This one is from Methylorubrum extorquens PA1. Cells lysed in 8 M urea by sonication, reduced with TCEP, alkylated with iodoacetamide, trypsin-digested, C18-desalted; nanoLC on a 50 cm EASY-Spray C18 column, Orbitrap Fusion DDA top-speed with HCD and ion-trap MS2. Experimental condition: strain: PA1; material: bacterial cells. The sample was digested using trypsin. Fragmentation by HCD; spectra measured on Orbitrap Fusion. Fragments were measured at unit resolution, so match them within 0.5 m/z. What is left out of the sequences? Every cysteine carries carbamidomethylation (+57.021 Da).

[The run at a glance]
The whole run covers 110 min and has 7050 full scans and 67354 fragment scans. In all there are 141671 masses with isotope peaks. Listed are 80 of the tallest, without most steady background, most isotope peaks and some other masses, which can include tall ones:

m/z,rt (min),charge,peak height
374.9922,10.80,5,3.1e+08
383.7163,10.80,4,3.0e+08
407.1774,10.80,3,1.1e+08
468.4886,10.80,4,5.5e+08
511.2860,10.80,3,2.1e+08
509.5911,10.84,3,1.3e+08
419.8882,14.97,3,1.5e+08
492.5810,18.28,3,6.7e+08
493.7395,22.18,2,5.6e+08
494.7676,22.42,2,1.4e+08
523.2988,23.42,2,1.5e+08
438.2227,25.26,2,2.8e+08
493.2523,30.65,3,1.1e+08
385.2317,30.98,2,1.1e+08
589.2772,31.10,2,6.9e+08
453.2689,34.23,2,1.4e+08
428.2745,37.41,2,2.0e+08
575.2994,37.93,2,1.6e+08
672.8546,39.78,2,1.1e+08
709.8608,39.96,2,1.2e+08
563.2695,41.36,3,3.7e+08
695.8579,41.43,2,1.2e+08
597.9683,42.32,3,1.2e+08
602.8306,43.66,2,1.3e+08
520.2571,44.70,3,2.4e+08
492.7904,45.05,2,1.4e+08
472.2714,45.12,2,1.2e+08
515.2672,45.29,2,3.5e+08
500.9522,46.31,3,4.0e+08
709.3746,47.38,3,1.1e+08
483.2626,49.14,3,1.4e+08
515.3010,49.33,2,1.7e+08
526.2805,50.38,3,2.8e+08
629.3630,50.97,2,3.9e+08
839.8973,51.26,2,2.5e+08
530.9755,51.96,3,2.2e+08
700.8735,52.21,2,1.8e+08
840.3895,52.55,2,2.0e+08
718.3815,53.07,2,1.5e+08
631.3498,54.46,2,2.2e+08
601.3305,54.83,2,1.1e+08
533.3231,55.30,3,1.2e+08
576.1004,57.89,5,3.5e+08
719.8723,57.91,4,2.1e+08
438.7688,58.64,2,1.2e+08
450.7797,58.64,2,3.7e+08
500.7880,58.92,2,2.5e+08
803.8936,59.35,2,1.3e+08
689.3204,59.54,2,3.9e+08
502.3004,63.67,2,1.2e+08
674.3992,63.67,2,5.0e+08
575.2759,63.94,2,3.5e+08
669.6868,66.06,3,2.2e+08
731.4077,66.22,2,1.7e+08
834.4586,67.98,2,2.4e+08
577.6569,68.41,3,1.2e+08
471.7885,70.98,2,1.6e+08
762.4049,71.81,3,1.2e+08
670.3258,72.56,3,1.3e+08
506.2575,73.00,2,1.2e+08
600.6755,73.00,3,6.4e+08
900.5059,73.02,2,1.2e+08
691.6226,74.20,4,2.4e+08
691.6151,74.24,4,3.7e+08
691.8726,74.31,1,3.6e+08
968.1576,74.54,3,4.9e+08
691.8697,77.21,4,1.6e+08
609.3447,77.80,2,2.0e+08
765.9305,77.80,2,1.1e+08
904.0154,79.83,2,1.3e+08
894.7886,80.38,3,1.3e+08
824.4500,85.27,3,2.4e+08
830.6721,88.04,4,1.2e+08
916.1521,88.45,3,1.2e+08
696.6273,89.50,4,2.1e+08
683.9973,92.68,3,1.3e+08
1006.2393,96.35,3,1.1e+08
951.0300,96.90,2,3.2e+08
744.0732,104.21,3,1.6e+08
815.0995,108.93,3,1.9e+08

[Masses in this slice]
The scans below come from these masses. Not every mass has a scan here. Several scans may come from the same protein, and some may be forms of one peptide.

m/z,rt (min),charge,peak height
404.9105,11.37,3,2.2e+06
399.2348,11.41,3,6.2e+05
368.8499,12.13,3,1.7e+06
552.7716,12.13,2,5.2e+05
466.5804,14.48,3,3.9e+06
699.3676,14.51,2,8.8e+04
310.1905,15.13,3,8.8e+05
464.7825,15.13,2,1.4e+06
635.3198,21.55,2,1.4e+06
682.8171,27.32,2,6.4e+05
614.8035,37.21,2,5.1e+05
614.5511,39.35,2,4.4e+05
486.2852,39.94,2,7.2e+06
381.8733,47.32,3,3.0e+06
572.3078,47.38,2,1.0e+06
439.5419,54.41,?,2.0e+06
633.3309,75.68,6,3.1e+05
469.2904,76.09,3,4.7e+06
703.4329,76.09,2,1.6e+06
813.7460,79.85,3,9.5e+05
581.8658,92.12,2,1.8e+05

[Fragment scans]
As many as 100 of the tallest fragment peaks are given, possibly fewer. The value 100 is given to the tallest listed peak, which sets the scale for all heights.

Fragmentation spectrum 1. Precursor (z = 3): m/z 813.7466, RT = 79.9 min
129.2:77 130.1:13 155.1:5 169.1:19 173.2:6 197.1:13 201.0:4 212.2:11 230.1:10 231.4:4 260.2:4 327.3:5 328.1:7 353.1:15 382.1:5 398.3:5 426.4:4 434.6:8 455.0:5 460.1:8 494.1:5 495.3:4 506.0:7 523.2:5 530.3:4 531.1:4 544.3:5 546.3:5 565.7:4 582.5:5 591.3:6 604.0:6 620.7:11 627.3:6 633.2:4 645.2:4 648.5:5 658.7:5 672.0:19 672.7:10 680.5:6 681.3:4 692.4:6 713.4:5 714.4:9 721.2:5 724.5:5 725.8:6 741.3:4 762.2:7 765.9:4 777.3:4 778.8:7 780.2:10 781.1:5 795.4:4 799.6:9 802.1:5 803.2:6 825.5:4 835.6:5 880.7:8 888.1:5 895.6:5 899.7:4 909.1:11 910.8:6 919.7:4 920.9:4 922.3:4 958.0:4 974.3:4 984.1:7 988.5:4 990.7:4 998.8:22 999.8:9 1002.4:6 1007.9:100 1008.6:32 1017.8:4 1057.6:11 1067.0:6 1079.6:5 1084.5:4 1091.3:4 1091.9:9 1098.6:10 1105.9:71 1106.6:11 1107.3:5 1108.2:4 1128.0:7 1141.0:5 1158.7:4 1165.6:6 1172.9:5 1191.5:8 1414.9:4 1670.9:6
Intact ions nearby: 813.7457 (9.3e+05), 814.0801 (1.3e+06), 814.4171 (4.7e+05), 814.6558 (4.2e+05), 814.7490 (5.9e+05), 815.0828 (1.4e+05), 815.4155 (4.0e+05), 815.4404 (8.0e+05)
Rank 1: TKPVPTFDEMKEQIDQYLTR
Probability correct: 0.90
From: Parvulin-like PPIase (BK022_07990, A0A1S1P6Y4, Methylorubrum extorquens)
Matched peaks: y16++ at 1007.9, y18++ at 1105.9, y16-H2O++ or y16-NH3++ at 998.8, y16+++ at 672.0, b2-H2O+ at 212.2, b2+ at 230.1, y19+++ at 780.2, y5+ at 680.5, y9+ at 1165.6, b3+ at 327.3, y6+ at 795.4, b4+ at 426.4

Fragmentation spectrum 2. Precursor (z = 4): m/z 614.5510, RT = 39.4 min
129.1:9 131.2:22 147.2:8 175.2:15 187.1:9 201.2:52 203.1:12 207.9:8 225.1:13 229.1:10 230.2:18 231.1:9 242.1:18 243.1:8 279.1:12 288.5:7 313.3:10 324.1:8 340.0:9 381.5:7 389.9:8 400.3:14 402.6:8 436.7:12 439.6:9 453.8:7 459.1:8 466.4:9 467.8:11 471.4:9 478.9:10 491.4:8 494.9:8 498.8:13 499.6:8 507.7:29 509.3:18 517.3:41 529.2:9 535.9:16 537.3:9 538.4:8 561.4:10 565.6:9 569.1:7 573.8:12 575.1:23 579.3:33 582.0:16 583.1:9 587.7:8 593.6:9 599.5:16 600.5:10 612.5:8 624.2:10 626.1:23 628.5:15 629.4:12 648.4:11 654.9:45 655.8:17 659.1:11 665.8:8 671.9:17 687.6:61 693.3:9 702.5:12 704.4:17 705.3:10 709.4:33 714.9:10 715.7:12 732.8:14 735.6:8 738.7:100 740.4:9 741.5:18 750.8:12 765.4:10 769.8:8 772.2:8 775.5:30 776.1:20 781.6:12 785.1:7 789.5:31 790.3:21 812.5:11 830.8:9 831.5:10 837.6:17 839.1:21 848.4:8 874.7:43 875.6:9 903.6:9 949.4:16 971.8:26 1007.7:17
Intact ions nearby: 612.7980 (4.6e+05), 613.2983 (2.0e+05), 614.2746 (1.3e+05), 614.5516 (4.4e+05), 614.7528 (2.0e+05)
Rank 1: LQAEAGHAVGLVCDASTGGERAER as its M+1 isotope
Probability correct: 0.99
From: Glycosyl transferase (TK0001_4115, A0A2N9ATQ4, Methylorubrum extorquens)
Matched peaks: y22+++ at 738.7, y12++ at 654.9, y17++ at 874.7, y10++ at 517.3, y15++ at 789.5, y19++ at 971.8, y16++ at 839.1, b2+ at 242.1, y13++ at 704.4, y1+ at 175.2, b12++ at 573.8, b10++ at 467.8, b3+ at 313.3, b8++ at 389.9

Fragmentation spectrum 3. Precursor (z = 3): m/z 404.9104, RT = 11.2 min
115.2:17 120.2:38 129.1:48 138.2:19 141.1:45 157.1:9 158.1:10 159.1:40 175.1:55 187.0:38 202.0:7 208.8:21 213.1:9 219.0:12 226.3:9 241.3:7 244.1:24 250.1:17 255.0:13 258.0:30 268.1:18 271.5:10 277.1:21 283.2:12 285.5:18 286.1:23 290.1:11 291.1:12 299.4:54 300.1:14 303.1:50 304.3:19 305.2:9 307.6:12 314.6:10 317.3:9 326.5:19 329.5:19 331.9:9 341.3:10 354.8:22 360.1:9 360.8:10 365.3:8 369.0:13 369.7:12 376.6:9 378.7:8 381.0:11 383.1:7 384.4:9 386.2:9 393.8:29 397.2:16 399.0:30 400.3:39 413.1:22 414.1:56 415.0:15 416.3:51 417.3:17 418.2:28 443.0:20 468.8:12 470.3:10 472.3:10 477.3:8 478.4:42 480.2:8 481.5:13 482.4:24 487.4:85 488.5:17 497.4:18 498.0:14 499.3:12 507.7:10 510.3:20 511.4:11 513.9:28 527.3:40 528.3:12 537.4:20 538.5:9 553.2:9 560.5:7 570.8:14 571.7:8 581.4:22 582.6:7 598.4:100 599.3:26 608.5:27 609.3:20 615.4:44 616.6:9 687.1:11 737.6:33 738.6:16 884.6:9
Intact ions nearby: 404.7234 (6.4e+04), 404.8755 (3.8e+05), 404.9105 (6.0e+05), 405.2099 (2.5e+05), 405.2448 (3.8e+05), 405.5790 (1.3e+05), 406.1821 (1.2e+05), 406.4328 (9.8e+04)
Rank 1: QRELAQAIKR
Probability correct: 0.99
From: Small ribosomal subunit protein bS18 (rpsR, A9W8G3, Methylorubrum extorquens)
Matched peaks: b5+ at 598.4, y4+ at 487.4, b3+ at 414.1, y1+ at 175.1, y3+ at 416.3, y2+ at 303.1, y5+ at 615.4, b4+ at 527.3, y7++ at 400.3, b5+ isotope at 599.3, y2-NH3+ at 286.1, b4-NH3+ at 510.3, b2-NH3+ at 268.1, y3+ isotope at 417.3, y4+ isotope at 488.5, b3-NH3+ at 397.2, b3+ isotope at 415.0, b4+ isotope at 528.3, y4-NH3+ at 470.3, y1-NH3+ at 158.1, a3+ at 386.2, y1-H2O+ at 157.1, y5+ isotope at 616.6

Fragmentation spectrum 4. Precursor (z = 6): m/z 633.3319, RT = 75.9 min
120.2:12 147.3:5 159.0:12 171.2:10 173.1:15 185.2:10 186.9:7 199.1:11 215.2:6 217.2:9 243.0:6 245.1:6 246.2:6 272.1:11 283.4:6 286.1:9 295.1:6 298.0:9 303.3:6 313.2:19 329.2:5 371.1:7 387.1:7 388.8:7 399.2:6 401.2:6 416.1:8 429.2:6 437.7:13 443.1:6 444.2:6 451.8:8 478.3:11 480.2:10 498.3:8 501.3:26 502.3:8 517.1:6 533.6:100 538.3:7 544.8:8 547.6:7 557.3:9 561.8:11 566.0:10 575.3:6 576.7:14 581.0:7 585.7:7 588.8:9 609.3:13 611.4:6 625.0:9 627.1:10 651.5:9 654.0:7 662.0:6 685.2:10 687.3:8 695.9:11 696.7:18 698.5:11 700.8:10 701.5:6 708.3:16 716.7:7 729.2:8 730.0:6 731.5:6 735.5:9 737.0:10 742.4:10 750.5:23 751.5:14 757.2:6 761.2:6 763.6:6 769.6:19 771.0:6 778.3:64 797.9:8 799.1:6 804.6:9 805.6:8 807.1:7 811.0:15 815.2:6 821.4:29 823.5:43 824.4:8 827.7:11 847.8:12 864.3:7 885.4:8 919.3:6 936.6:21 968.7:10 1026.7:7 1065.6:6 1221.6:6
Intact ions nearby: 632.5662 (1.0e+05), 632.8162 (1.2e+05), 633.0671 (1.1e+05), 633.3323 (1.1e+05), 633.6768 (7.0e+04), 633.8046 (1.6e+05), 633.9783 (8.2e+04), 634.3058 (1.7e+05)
Rank 1: no reliable match

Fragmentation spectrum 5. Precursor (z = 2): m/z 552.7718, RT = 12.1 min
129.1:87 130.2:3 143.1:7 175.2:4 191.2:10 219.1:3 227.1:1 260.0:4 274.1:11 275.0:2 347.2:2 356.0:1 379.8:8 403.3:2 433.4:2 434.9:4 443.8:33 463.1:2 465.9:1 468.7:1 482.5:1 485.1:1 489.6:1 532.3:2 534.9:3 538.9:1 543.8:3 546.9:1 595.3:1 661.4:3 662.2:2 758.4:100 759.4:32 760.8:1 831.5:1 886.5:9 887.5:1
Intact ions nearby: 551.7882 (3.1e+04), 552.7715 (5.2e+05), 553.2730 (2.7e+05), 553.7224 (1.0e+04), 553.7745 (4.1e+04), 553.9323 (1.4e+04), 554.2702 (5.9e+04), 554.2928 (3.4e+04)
Rank 1: SMKPEEEVR
Probability correct: 0.99
From: Parvulin-like PPIase (BK022_07990, A0A1S1P6Y4, Methylorubrum extorquens)
Matched peaks: y6+ at 758.4, y7++ at 443.8, y6+ isotope at 759.4, y2+ at 274.1, a2+ at 191.2, y7+ at 886.5, y6++ at 379.8, y7-H2O++ at 434.9, y1+ at 175.2, b2+ at 219.1, y5+ at 661.4, prec-H2O++ at 543.8, y3+ at 403.3, y4+ at 532.3, y5+ isotope at 662.2, y7+ isotope at 887.5

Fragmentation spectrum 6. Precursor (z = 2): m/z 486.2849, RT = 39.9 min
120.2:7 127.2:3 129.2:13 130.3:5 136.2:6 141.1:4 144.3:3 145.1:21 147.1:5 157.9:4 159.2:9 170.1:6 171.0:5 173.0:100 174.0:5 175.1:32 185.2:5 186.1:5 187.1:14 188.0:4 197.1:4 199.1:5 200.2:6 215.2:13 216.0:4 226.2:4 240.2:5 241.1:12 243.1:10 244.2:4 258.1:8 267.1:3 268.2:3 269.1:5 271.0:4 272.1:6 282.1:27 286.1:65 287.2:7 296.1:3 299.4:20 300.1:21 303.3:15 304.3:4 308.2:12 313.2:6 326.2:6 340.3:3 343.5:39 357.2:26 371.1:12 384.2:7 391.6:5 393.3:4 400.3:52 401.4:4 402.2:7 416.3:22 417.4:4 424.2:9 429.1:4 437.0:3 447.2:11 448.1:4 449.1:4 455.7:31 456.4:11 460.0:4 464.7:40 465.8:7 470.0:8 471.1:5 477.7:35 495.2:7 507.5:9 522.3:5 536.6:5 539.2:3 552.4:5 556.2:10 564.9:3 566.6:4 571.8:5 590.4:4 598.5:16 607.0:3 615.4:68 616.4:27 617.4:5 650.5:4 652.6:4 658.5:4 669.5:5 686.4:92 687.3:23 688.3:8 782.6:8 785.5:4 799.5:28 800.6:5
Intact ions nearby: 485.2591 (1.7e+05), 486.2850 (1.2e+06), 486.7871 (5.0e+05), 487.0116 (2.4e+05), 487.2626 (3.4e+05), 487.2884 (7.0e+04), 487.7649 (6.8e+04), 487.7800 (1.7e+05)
Against scan 3, this peptide measures about 241.15 Da lighter. Shared peaks include scan 3's y1+, y2+, y3+, y5+ and y7++. Shifted by that mass: that scan's b3+ to 173.0 (b1+ here), b4+ to 286.1 (b2+ here), b5+ to 357.2 (b3+ here).
Rank 1: [+43.0058]-ELAQAIKR
Probability correct: 0.90
From: Small ribosomal subunit protein bS18 (rpsR, A9W8G3, Methylorubrum extorquens)
Matched peaks: b1+ at 173.0, y6+ at 686.4, y5+ at 615.4, b2+ at 286.1, y7++ at 400.3, y6++ at 343.5, prec-H2O++ at 477.7, y1+ at 175.1, y7+ at 799.5, y5+ isotope at 616.4, b3+ at 357.2, y6+ isotope at 687.3, y3+ at 416.3, a1+ at 145.1, y2+ at 303.3, y5++ at 308.2, b5+ at 556.2, a2+ at 258.1, y7+ isotope at 800.6, y3+ isotope at 417.4, b5-NH3+ at 539.2, b2-H2O+ at 268.2

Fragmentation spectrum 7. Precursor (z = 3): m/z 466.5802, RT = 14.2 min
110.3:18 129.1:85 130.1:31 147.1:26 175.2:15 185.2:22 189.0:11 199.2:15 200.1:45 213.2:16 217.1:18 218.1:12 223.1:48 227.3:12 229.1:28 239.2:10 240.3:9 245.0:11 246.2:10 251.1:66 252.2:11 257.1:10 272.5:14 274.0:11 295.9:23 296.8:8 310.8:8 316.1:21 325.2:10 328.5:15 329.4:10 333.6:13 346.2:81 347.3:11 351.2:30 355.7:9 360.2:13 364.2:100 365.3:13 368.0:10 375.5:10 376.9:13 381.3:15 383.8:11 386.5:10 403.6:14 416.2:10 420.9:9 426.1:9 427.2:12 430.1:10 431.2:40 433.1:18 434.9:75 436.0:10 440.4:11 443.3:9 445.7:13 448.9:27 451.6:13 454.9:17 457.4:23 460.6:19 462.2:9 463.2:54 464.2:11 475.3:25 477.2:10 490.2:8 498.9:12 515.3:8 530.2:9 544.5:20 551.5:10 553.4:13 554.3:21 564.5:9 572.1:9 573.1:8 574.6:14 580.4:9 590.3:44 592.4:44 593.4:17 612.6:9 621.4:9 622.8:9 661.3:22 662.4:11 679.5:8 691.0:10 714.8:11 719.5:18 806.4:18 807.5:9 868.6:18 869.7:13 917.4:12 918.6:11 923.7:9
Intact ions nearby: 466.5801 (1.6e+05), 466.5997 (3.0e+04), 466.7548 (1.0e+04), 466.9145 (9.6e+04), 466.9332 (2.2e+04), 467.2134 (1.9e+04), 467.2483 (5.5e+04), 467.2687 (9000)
Rank 1: HILVESEDEAKK
Probability correct: 0.99
From: Parvulin-like PPIase (BK022_07990, A0A1S1P6Y4, Methylorubrum extorquens)
Matched peaks: b3+ at 364.2, y1-H2O+ at 129.1, y3+ at 346.2, b2+ at 251.1, b4+ at 463.2, a2+ at 223.1, y5+ at 590.3, b5+ at 592.4, y1+ at 147.1, y4+ at 475.3, y7+ at 806.4, b5+ isotope at 593.4, y7++ at 403.6, y10++ at 574.6, b3+ isotope at 365.3, y6++ at 360.2, b4+ isotope at 464.2, b8++ at 462.2, y7+ isotope at 807.5

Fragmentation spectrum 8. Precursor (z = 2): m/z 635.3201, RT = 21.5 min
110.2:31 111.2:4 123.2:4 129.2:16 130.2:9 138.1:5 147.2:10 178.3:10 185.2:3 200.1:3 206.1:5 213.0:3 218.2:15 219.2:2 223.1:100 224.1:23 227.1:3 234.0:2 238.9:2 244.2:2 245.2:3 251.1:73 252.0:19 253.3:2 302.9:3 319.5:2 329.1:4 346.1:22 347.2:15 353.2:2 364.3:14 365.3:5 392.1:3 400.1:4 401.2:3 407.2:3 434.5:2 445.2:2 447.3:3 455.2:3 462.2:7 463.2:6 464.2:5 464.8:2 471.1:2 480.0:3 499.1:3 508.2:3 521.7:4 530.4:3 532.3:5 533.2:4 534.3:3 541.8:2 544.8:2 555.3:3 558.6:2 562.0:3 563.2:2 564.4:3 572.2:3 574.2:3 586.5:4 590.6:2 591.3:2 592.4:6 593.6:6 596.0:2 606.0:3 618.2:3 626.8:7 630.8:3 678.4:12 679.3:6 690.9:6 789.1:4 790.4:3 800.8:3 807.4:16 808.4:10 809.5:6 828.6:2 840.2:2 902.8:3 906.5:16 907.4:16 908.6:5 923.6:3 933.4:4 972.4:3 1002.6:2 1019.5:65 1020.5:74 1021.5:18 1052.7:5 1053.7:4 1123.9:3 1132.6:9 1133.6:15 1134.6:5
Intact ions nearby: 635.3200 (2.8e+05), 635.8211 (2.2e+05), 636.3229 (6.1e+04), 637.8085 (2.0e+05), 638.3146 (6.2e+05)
Against scan 7, the neutral mass is about 128.09 Da lighter. Shared peaks include that scan's b2+, b3+, b5+ and y1+. Shifted by that mass: that scan's y3+ to 218.2 (y2+ here), y4+ to 347.2 (y3+ here), y5+ to 462.2 (y4+ here), y7+ to 678.4 (y6+ here).
Rank 1: HILVESEDEAK
Probability correct: 0.99
From: Parvulin-like PPIase (BK022_07990, A0A1S1P6Y4, Methylorubrum extorquens)
Matched peaks: a2+ at 223.1, b2+ at 251.1, y9+ at 1019.5, b3-H2O+ at 346.1, y1-H2O+ at 129.2, y8+ at 906.5, y7+ at 807.4, y3+ at 347.2, y2+ at 218.2, b3+ at 364.3, y6+ at 678.4, y1+ at 147.2, y10+ at 1132.6, y4+ at 462.2, b5+ at 592.4, b9+ at 1052.7, b9+ isotope at 1053.7, b8+ at 923.6, a5+ at 564.4, y5+ at 591.3

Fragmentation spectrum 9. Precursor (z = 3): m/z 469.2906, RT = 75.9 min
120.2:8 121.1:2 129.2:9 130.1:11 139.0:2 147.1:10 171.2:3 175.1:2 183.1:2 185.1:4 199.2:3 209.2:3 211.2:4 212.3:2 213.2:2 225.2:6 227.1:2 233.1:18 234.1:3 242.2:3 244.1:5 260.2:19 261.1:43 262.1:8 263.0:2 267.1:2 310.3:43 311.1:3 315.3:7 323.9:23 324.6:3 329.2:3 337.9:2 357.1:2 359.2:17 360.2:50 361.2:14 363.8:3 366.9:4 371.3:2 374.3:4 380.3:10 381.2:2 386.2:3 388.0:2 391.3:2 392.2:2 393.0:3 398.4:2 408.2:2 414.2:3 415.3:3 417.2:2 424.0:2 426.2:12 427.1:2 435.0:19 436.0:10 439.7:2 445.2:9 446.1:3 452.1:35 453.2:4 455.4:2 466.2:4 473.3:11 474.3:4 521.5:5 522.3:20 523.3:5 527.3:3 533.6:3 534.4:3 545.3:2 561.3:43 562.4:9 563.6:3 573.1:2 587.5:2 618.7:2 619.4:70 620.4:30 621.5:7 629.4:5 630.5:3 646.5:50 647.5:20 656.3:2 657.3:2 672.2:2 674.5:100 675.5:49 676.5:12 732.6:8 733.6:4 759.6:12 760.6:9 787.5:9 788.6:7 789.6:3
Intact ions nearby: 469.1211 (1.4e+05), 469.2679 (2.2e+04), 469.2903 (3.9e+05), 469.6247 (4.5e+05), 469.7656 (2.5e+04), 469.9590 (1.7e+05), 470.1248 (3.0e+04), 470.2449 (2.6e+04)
Rank 1: SRFLGLLPYVIK
Probability correct: 0.99
From: Small ribosomal subunit protein bS18 (rpsR, A9W8G3, Methylorubrum extorquens)
Matched peaks: b6+ at 674.5, y5+ at 619.4, b6+ isotope at 675.5, b5+ at 561.3, y5++ at 310.3, y8++ at 452.1, y5+ isotope at 620.4, y4+ at 522.3, y2+ at 260.2, y3+ at 359.2, y1-NH3+ at 130.1, y1+ at 147.1, b7+ at 787.5, y1-H2O+ at 129.2, b5+ isotope at 562.4, immonium F at 120.2, y6+ at 732.6, b2+ at 244.1, y4+ isotope at 523.3, y6+ isotope at 733.6, y2-H2O+ at 242.2

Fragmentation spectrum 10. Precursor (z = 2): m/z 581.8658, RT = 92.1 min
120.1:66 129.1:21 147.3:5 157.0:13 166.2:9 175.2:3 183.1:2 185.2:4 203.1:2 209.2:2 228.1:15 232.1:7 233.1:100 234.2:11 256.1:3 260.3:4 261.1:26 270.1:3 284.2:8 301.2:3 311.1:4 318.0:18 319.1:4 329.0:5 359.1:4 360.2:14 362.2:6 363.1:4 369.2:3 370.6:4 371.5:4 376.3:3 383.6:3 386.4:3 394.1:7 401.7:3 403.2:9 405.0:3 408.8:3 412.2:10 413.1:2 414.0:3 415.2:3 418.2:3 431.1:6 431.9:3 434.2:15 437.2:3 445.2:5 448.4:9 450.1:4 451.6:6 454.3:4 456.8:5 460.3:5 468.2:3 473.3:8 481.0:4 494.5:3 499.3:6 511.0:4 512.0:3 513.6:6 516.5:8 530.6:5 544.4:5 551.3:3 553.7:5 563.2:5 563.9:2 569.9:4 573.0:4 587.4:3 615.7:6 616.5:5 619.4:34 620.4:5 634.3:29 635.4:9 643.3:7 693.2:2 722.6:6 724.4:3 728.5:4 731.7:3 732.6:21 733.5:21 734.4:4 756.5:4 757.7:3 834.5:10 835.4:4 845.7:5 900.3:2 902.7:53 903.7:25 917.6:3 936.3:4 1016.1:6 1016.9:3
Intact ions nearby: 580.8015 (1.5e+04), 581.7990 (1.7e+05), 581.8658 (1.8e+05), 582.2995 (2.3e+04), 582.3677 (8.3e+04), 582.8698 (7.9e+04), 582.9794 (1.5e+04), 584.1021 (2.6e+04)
Against scan 9, this peptide measures about 243.13 Da lighter. The peaks in common include scan 9's y1+, y2+, y5+ and y6+. Shifted by that mass: that scan's b5+ to 318.0 (b3+ here), b7+ to 544.4 (b5+ here).
Rank 1: FLGLLPYVIK
Probability correct: 0.99
From: Small ribosomal subunit protein bS18 (rpsR, A9W8G3, Methylorubrum extorquens)
Matched peaks: a2+ at 233.1, y8+ at 902.7, y5+ at 619.4, b2+ at 261.1, y6+ at 732.6, y1-H2O+ at 129.1, b3+ at 318.0, a4+ at 403.2, y5+ isotope at 620.4, b5+ at 544.4, y1+ at 147.3, y7+ at 845.7, y2+ at 260.3

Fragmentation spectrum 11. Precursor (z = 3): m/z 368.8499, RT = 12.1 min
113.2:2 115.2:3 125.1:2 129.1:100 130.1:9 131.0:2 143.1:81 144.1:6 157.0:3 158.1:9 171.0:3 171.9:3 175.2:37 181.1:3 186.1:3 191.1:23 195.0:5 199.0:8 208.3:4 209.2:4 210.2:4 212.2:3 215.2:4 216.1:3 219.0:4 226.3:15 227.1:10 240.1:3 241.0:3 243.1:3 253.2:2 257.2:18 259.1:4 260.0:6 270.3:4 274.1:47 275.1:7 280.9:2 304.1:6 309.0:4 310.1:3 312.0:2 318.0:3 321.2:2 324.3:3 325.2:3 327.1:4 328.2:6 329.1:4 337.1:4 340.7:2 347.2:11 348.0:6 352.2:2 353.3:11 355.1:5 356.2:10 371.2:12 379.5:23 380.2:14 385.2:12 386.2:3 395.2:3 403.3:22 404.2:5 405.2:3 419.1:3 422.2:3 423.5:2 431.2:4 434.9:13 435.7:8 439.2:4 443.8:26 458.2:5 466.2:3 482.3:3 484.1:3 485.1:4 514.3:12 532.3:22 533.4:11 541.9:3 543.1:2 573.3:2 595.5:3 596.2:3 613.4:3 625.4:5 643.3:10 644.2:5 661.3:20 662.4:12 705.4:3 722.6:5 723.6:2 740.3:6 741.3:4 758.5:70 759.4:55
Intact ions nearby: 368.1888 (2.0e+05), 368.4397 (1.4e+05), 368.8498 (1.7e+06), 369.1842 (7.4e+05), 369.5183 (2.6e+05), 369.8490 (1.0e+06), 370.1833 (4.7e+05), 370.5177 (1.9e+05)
The same neutral mass as scan 5, in a different charge state and at about the same time. Shared peaks include scan 5's y1+, y2+, y3+, y4+, y5+, y6+, y6++ and y7++.
Rank 1: SMKPEEEVR
Probability correct: 0.99
From: Parvulin-like PPIase (BK022_07990, A0A1S1P6Y4, Methylorubrum extorquens)
Matched peaks: y6+ at 758.5, y2+ at 274.1, y1+ at 175.2, y7++ at 443.8, y6++ at 379.5, a2+ at 191.1, y4+ at 532.3, y3+ at 403.3, y5+ at 661.3, y7-H2O++ at 434.9, y3-H2O+ at 385.2, y4-H2O+ at 514.3, b3+ at 347.2, y4+ isotope at 533.4, y5-H2O+ at 643.3, y1-NH3+ at 158.1, y3+ isotope at 404.2, y5-H2O+ isotope at 644.2, b2+ at 219.0, y3-H2O+ isotope at 386.2, b5+ at 573.3

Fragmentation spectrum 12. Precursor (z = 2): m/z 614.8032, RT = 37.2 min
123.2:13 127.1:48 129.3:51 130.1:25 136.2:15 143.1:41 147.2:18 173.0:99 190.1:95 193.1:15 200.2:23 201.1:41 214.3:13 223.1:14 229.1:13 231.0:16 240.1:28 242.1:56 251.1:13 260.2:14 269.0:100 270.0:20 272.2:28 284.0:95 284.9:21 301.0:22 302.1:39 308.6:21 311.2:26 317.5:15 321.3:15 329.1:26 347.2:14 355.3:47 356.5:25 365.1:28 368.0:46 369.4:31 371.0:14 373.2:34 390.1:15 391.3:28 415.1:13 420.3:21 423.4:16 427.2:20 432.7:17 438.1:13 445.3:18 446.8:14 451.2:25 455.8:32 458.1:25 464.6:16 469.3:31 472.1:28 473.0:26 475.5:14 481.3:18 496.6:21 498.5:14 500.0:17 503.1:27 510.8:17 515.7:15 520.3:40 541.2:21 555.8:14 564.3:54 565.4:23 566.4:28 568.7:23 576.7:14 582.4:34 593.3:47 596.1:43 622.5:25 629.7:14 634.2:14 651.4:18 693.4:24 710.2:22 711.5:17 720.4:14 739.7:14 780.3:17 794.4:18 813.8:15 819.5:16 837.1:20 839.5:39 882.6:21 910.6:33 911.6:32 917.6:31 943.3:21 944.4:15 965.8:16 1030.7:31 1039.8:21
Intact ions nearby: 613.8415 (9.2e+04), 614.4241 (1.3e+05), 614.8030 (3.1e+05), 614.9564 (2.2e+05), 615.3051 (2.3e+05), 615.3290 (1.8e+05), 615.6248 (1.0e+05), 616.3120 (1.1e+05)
Rank 1: unassigned

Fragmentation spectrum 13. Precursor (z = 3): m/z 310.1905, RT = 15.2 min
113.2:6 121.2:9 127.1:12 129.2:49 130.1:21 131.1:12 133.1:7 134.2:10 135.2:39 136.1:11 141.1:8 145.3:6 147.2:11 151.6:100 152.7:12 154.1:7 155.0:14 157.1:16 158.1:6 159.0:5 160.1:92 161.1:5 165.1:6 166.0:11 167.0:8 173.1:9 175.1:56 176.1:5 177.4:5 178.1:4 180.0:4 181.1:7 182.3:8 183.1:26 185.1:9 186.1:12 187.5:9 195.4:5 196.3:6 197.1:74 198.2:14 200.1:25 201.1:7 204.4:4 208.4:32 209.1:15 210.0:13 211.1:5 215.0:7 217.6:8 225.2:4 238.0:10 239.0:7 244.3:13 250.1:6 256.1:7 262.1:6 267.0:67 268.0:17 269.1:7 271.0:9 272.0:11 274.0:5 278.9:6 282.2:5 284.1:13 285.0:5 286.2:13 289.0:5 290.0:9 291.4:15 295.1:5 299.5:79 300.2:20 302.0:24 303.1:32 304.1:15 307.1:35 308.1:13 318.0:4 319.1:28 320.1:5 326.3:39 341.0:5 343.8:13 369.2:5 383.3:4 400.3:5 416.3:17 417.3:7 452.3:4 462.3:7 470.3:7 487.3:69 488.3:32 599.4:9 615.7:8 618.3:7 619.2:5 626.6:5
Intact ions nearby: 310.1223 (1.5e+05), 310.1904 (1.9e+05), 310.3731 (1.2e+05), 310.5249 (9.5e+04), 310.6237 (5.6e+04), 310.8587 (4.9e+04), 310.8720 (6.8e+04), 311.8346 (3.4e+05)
Relative to scan 6, the neutral mass is about 43.01 Da lighter. Shared peaks include scan 6's y1+, y2+, y3+ and y6++.
Rank 1: ELAQAIKR
Probability correct: 0.99
From: Small ribosomal subunit protein bS18 (rpsR, A9W8G3, Methylorubrum extorquens)
Matched peaks: y4+ at 487.3, y1+ at 175.1, y2+ at 303.1, y3+ at 416.3, y1-H2O+ at 157.1, y4++ at 244.3, a3+ or y2-NH3+ at 286.2, y6++ at 343.8

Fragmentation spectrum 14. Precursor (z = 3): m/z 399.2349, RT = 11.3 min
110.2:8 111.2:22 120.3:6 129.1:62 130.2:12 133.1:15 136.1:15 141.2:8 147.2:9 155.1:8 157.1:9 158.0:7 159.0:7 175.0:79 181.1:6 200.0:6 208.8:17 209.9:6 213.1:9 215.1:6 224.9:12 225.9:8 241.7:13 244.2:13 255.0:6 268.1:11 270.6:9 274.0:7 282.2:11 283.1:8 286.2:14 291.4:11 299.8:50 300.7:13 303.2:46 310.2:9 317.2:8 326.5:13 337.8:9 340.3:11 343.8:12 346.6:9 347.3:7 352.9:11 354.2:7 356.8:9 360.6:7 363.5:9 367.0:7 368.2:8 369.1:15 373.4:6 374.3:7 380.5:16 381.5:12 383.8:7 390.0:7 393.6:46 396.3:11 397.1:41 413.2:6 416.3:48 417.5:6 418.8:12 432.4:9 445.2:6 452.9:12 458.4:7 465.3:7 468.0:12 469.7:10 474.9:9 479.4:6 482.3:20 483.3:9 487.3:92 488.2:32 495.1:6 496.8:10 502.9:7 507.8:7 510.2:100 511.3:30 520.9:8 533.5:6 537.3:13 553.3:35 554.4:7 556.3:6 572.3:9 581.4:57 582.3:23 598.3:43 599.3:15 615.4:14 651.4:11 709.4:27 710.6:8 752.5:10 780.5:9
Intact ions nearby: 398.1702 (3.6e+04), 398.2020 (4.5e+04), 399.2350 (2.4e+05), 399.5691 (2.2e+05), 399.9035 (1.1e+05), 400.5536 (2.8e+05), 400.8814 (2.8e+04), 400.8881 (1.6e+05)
Compared with scan 3, the neutral mass is about 17.03 Da lighter. Recurring here: scan 3's y1+, y2+, y3+, y4+ and y5+. Moved by the same mass: scan 3's b3+ to 397.1, b4+ to 510.2, b5+ to 581.4.
Rank 1: [-17.0265]-QRELAQAIKR
Probability correct: 0.99
From: Small ribosomal subunit protein bS18 (rpsR, A9W8G3, Methylorubrum extorquens)
Matched peaks: b4+ at 510.2, y4+ at 487.3, y1+ at 175.0, b5+ at 581.4, y3+ at 416.3, y2+ at 303.2, b3+ at 397.1, y4+ isotope at 488.2, b6+ at 709.4, b5+ isotope at 582.3, a4+ at 482.3, y3++ at 208.8, a3+ at 369.1, y2-NH3+ at 286.2, y5+ at 615.4, y6++ at 343.8, b5++ at 291.4, b2+ at 268.1, y1-H2O+ at 157.1, y3+ isotope at 417.5

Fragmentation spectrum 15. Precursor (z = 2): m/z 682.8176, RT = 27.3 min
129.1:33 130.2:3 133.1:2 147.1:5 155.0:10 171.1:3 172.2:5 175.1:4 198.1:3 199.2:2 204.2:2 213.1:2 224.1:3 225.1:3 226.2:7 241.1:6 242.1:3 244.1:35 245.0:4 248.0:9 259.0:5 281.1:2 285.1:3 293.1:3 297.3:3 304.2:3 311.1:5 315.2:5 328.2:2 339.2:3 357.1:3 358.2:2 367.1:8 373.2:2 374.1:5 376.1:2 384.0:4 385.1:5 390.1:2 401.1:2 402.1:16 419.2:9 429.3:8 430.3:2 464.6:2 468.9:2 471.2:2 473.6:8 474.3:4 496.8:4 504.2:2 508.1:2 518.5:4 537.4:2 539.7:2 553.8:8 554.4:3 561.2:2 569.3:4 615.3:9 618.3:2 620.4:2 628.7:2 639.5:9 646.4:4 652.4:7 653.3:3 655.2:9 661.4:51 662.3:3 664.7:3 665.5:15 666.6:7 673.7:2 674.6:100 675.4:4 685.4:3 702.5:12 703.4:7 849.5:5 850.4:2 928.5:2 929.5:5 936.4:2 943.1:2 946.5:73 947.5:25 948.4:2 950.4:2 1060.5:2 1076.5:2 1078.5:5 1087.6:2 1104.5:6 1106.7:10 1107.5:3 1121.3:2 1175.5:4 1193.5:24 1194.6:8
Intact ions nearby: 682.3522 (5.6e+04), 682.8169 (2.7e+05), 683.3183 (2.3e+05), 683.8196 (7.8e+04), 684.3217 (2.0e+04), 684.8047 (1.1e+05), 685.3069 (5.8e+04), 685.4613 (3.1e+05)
Rank 1: [+43.0058]-KSCPFSGENAPK
Probability correct: 0.80
Next best: K[+43.0058]SCPFSGENAPK [0.10]
Localization is not certain.
From: Small ribosomal subunit protein bS18 (rpsR, A9W8G3, Methylorubrum extorquens)
Matched peaks (first sequence): y9+ at 946.5, y2+ at 244.1, y1-H2O+ at 129.1, y9+ isotope at 947.5, y11+ at 1193.5, b3-NH3+ at 402.1, y7+ at 702.5, y10+ at 1106.7, y6+ at 615.3, b3+ at 419.2, y10++ at 553.8, y4+ at 429.3, y11+ isotope at 1194.6, y7+ isotope at 703.4, y2-H2O+ at 226.2, b2-H2O+ at 241.1, b10-NH3+ at 1104.5, y3+ at 315.2, y8+ at 849.5, y1+ at 147.1, b1+ at 172.2, y11-H2O+ at 1175.5, y3-H2O+ at 297.3, y7-NH3+ at 685.4, y10+ isotope at 1107.5, y4+ isotope at 430.3, y9-H2O+ at 928.5, b8+ at 936.4, y8+ isotope at 850.4, b3-H2O+ at 401.1

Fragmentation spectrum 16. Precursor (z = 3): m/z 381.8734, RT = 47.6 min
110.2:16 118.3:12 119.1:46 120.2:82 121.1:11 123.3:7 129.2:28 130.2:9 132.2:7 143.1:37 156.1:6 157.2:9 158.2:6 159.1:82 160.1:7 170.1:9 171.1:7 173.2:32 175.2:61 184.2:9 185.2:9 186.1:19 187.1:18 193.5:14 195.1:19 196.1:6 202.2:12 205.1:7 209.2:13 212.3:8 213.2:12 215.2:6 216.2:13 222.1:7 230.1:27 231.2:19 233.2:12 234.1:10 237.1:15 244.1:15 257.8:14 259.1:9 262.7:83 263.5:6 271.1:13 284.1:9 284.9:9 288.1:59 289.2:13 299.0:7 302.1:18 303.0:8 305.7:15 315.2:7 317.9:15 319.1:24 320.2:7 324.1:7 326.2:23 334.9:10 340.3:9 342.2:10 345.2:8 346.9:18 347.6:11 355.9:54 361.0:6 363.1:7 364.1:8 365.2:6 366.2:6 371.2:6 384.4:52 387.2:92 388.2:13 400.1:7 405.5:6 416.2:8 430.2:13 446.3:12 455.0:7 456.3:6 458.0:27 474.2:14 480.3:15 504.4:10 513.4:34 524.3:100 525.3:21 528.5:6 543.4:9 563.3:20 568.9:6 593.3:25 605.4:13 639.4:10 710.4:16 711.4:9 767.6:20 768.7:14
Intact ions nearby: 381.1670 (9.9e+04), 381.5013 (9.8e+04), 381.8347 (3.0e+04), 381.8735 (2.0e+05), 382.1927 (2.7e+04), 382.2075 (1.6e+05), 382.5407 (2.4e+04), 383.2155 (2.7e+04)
Rank 1: TQFGWHVLR
Probability correct: 0.99
From: Parvulin-like PPIase (BK022_07990, A0A1S1P6Y4, Methylorubrum extorquens)
Matched peaks: y4+ at 524.3, y3+ at 387.2, y4++ at 262.7, immonium F at 120.2, immonium W at 159.1, y1+ at 175.2, y2+ at 288.1, y5++ at 355.9, y6++ at 384.4, b2+ at 230.1, y7++ at 458.0, y4+ isotope at 525.3, y5+ at 710.4, immonium H at 110.2, y3+ isotope at 388.2, y5+ isotope at 711.4, b4-H2O+ at 416.2

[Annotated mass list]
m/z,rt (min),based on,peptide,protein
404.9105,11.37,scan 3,QRELAQAIKR,rpsR
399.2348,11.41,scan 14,[-17.0265]-QRELAQAIKR,rpsR
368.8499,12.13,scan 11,SMKPEEEVR,Parvulin-like PPIase (A0A1S1P6Y4)
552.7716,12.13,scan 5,SMKPEEEVR,Parvulin-like PPIase (A0A1S1P6Y4)
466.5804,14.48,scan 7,HILVESEDEAKK,Parvulin-like PPIase (A0A1S1P6Y4)
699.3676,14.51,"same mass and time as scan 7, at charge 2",HILVESEDEAKK,Parvulin-like PPIase (A0A1S1P6Y4)
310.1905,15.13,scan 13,ELAQAIKR,rpsR
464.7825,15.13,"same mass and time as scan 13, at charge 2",ELAQAIKR,rpsR
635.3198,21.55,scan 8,HILVESEDEAK,Parvulin-like PPIase (A0A1S1P6Y4)
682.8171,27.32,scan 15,[+43.0058]-KSCPFSGENAPK (site uncertain),rpsR
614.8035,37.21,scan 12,unknown,-
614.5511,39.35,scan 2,LQAEAGHAVGLVCDASTGGERAER as its M+1 isotope,Glycosyl transferase (A0A2N9ATQ4)
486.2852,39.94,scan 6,[+43.0058]-ELAQAIKR,rpsR
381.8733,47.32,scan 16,TQFGWHVLR,Parvulin-like PPIase (A0A1S1P6Y4)
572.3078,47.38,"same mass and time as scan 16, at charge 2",TQFGWHVLR,Parvulin-like PPIase (A0A1S1P6Y4)
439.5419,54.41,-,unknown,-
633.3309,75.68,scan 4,unknown,-
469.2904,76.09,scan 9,SRFLGLLPYVIK,rpsR
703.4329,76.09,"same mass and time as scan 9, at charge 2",SRFLGLLPYVIK,rpsR
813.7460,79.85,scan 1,TKPVPTFDEMKEQIDQYLTR,Parvulin-like PPIase (A0A1S1P6Y4)
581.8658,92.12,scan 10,FLGLLPYVIK,rpsR

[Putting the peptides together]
- Scans 1, 5, 7, 8, 11 and 16: 5 peptides of Parvulin-like PPIase (BK022_07990, A0A1S1P6Y4, Methylorubrum extorquens). These scans cover residues 151-159, 162-173, 234-242 and 248-267 of its 300 residues.
- Scans 3, 6, 9, 10, 13, 14 and 15: 5 peptides of Small ribosomal subunit protein bS18 (rpsR, A9W8G3, Methylorubrum extorquens). These scans cover residues 20-31 and 63-84 of its 84 residues.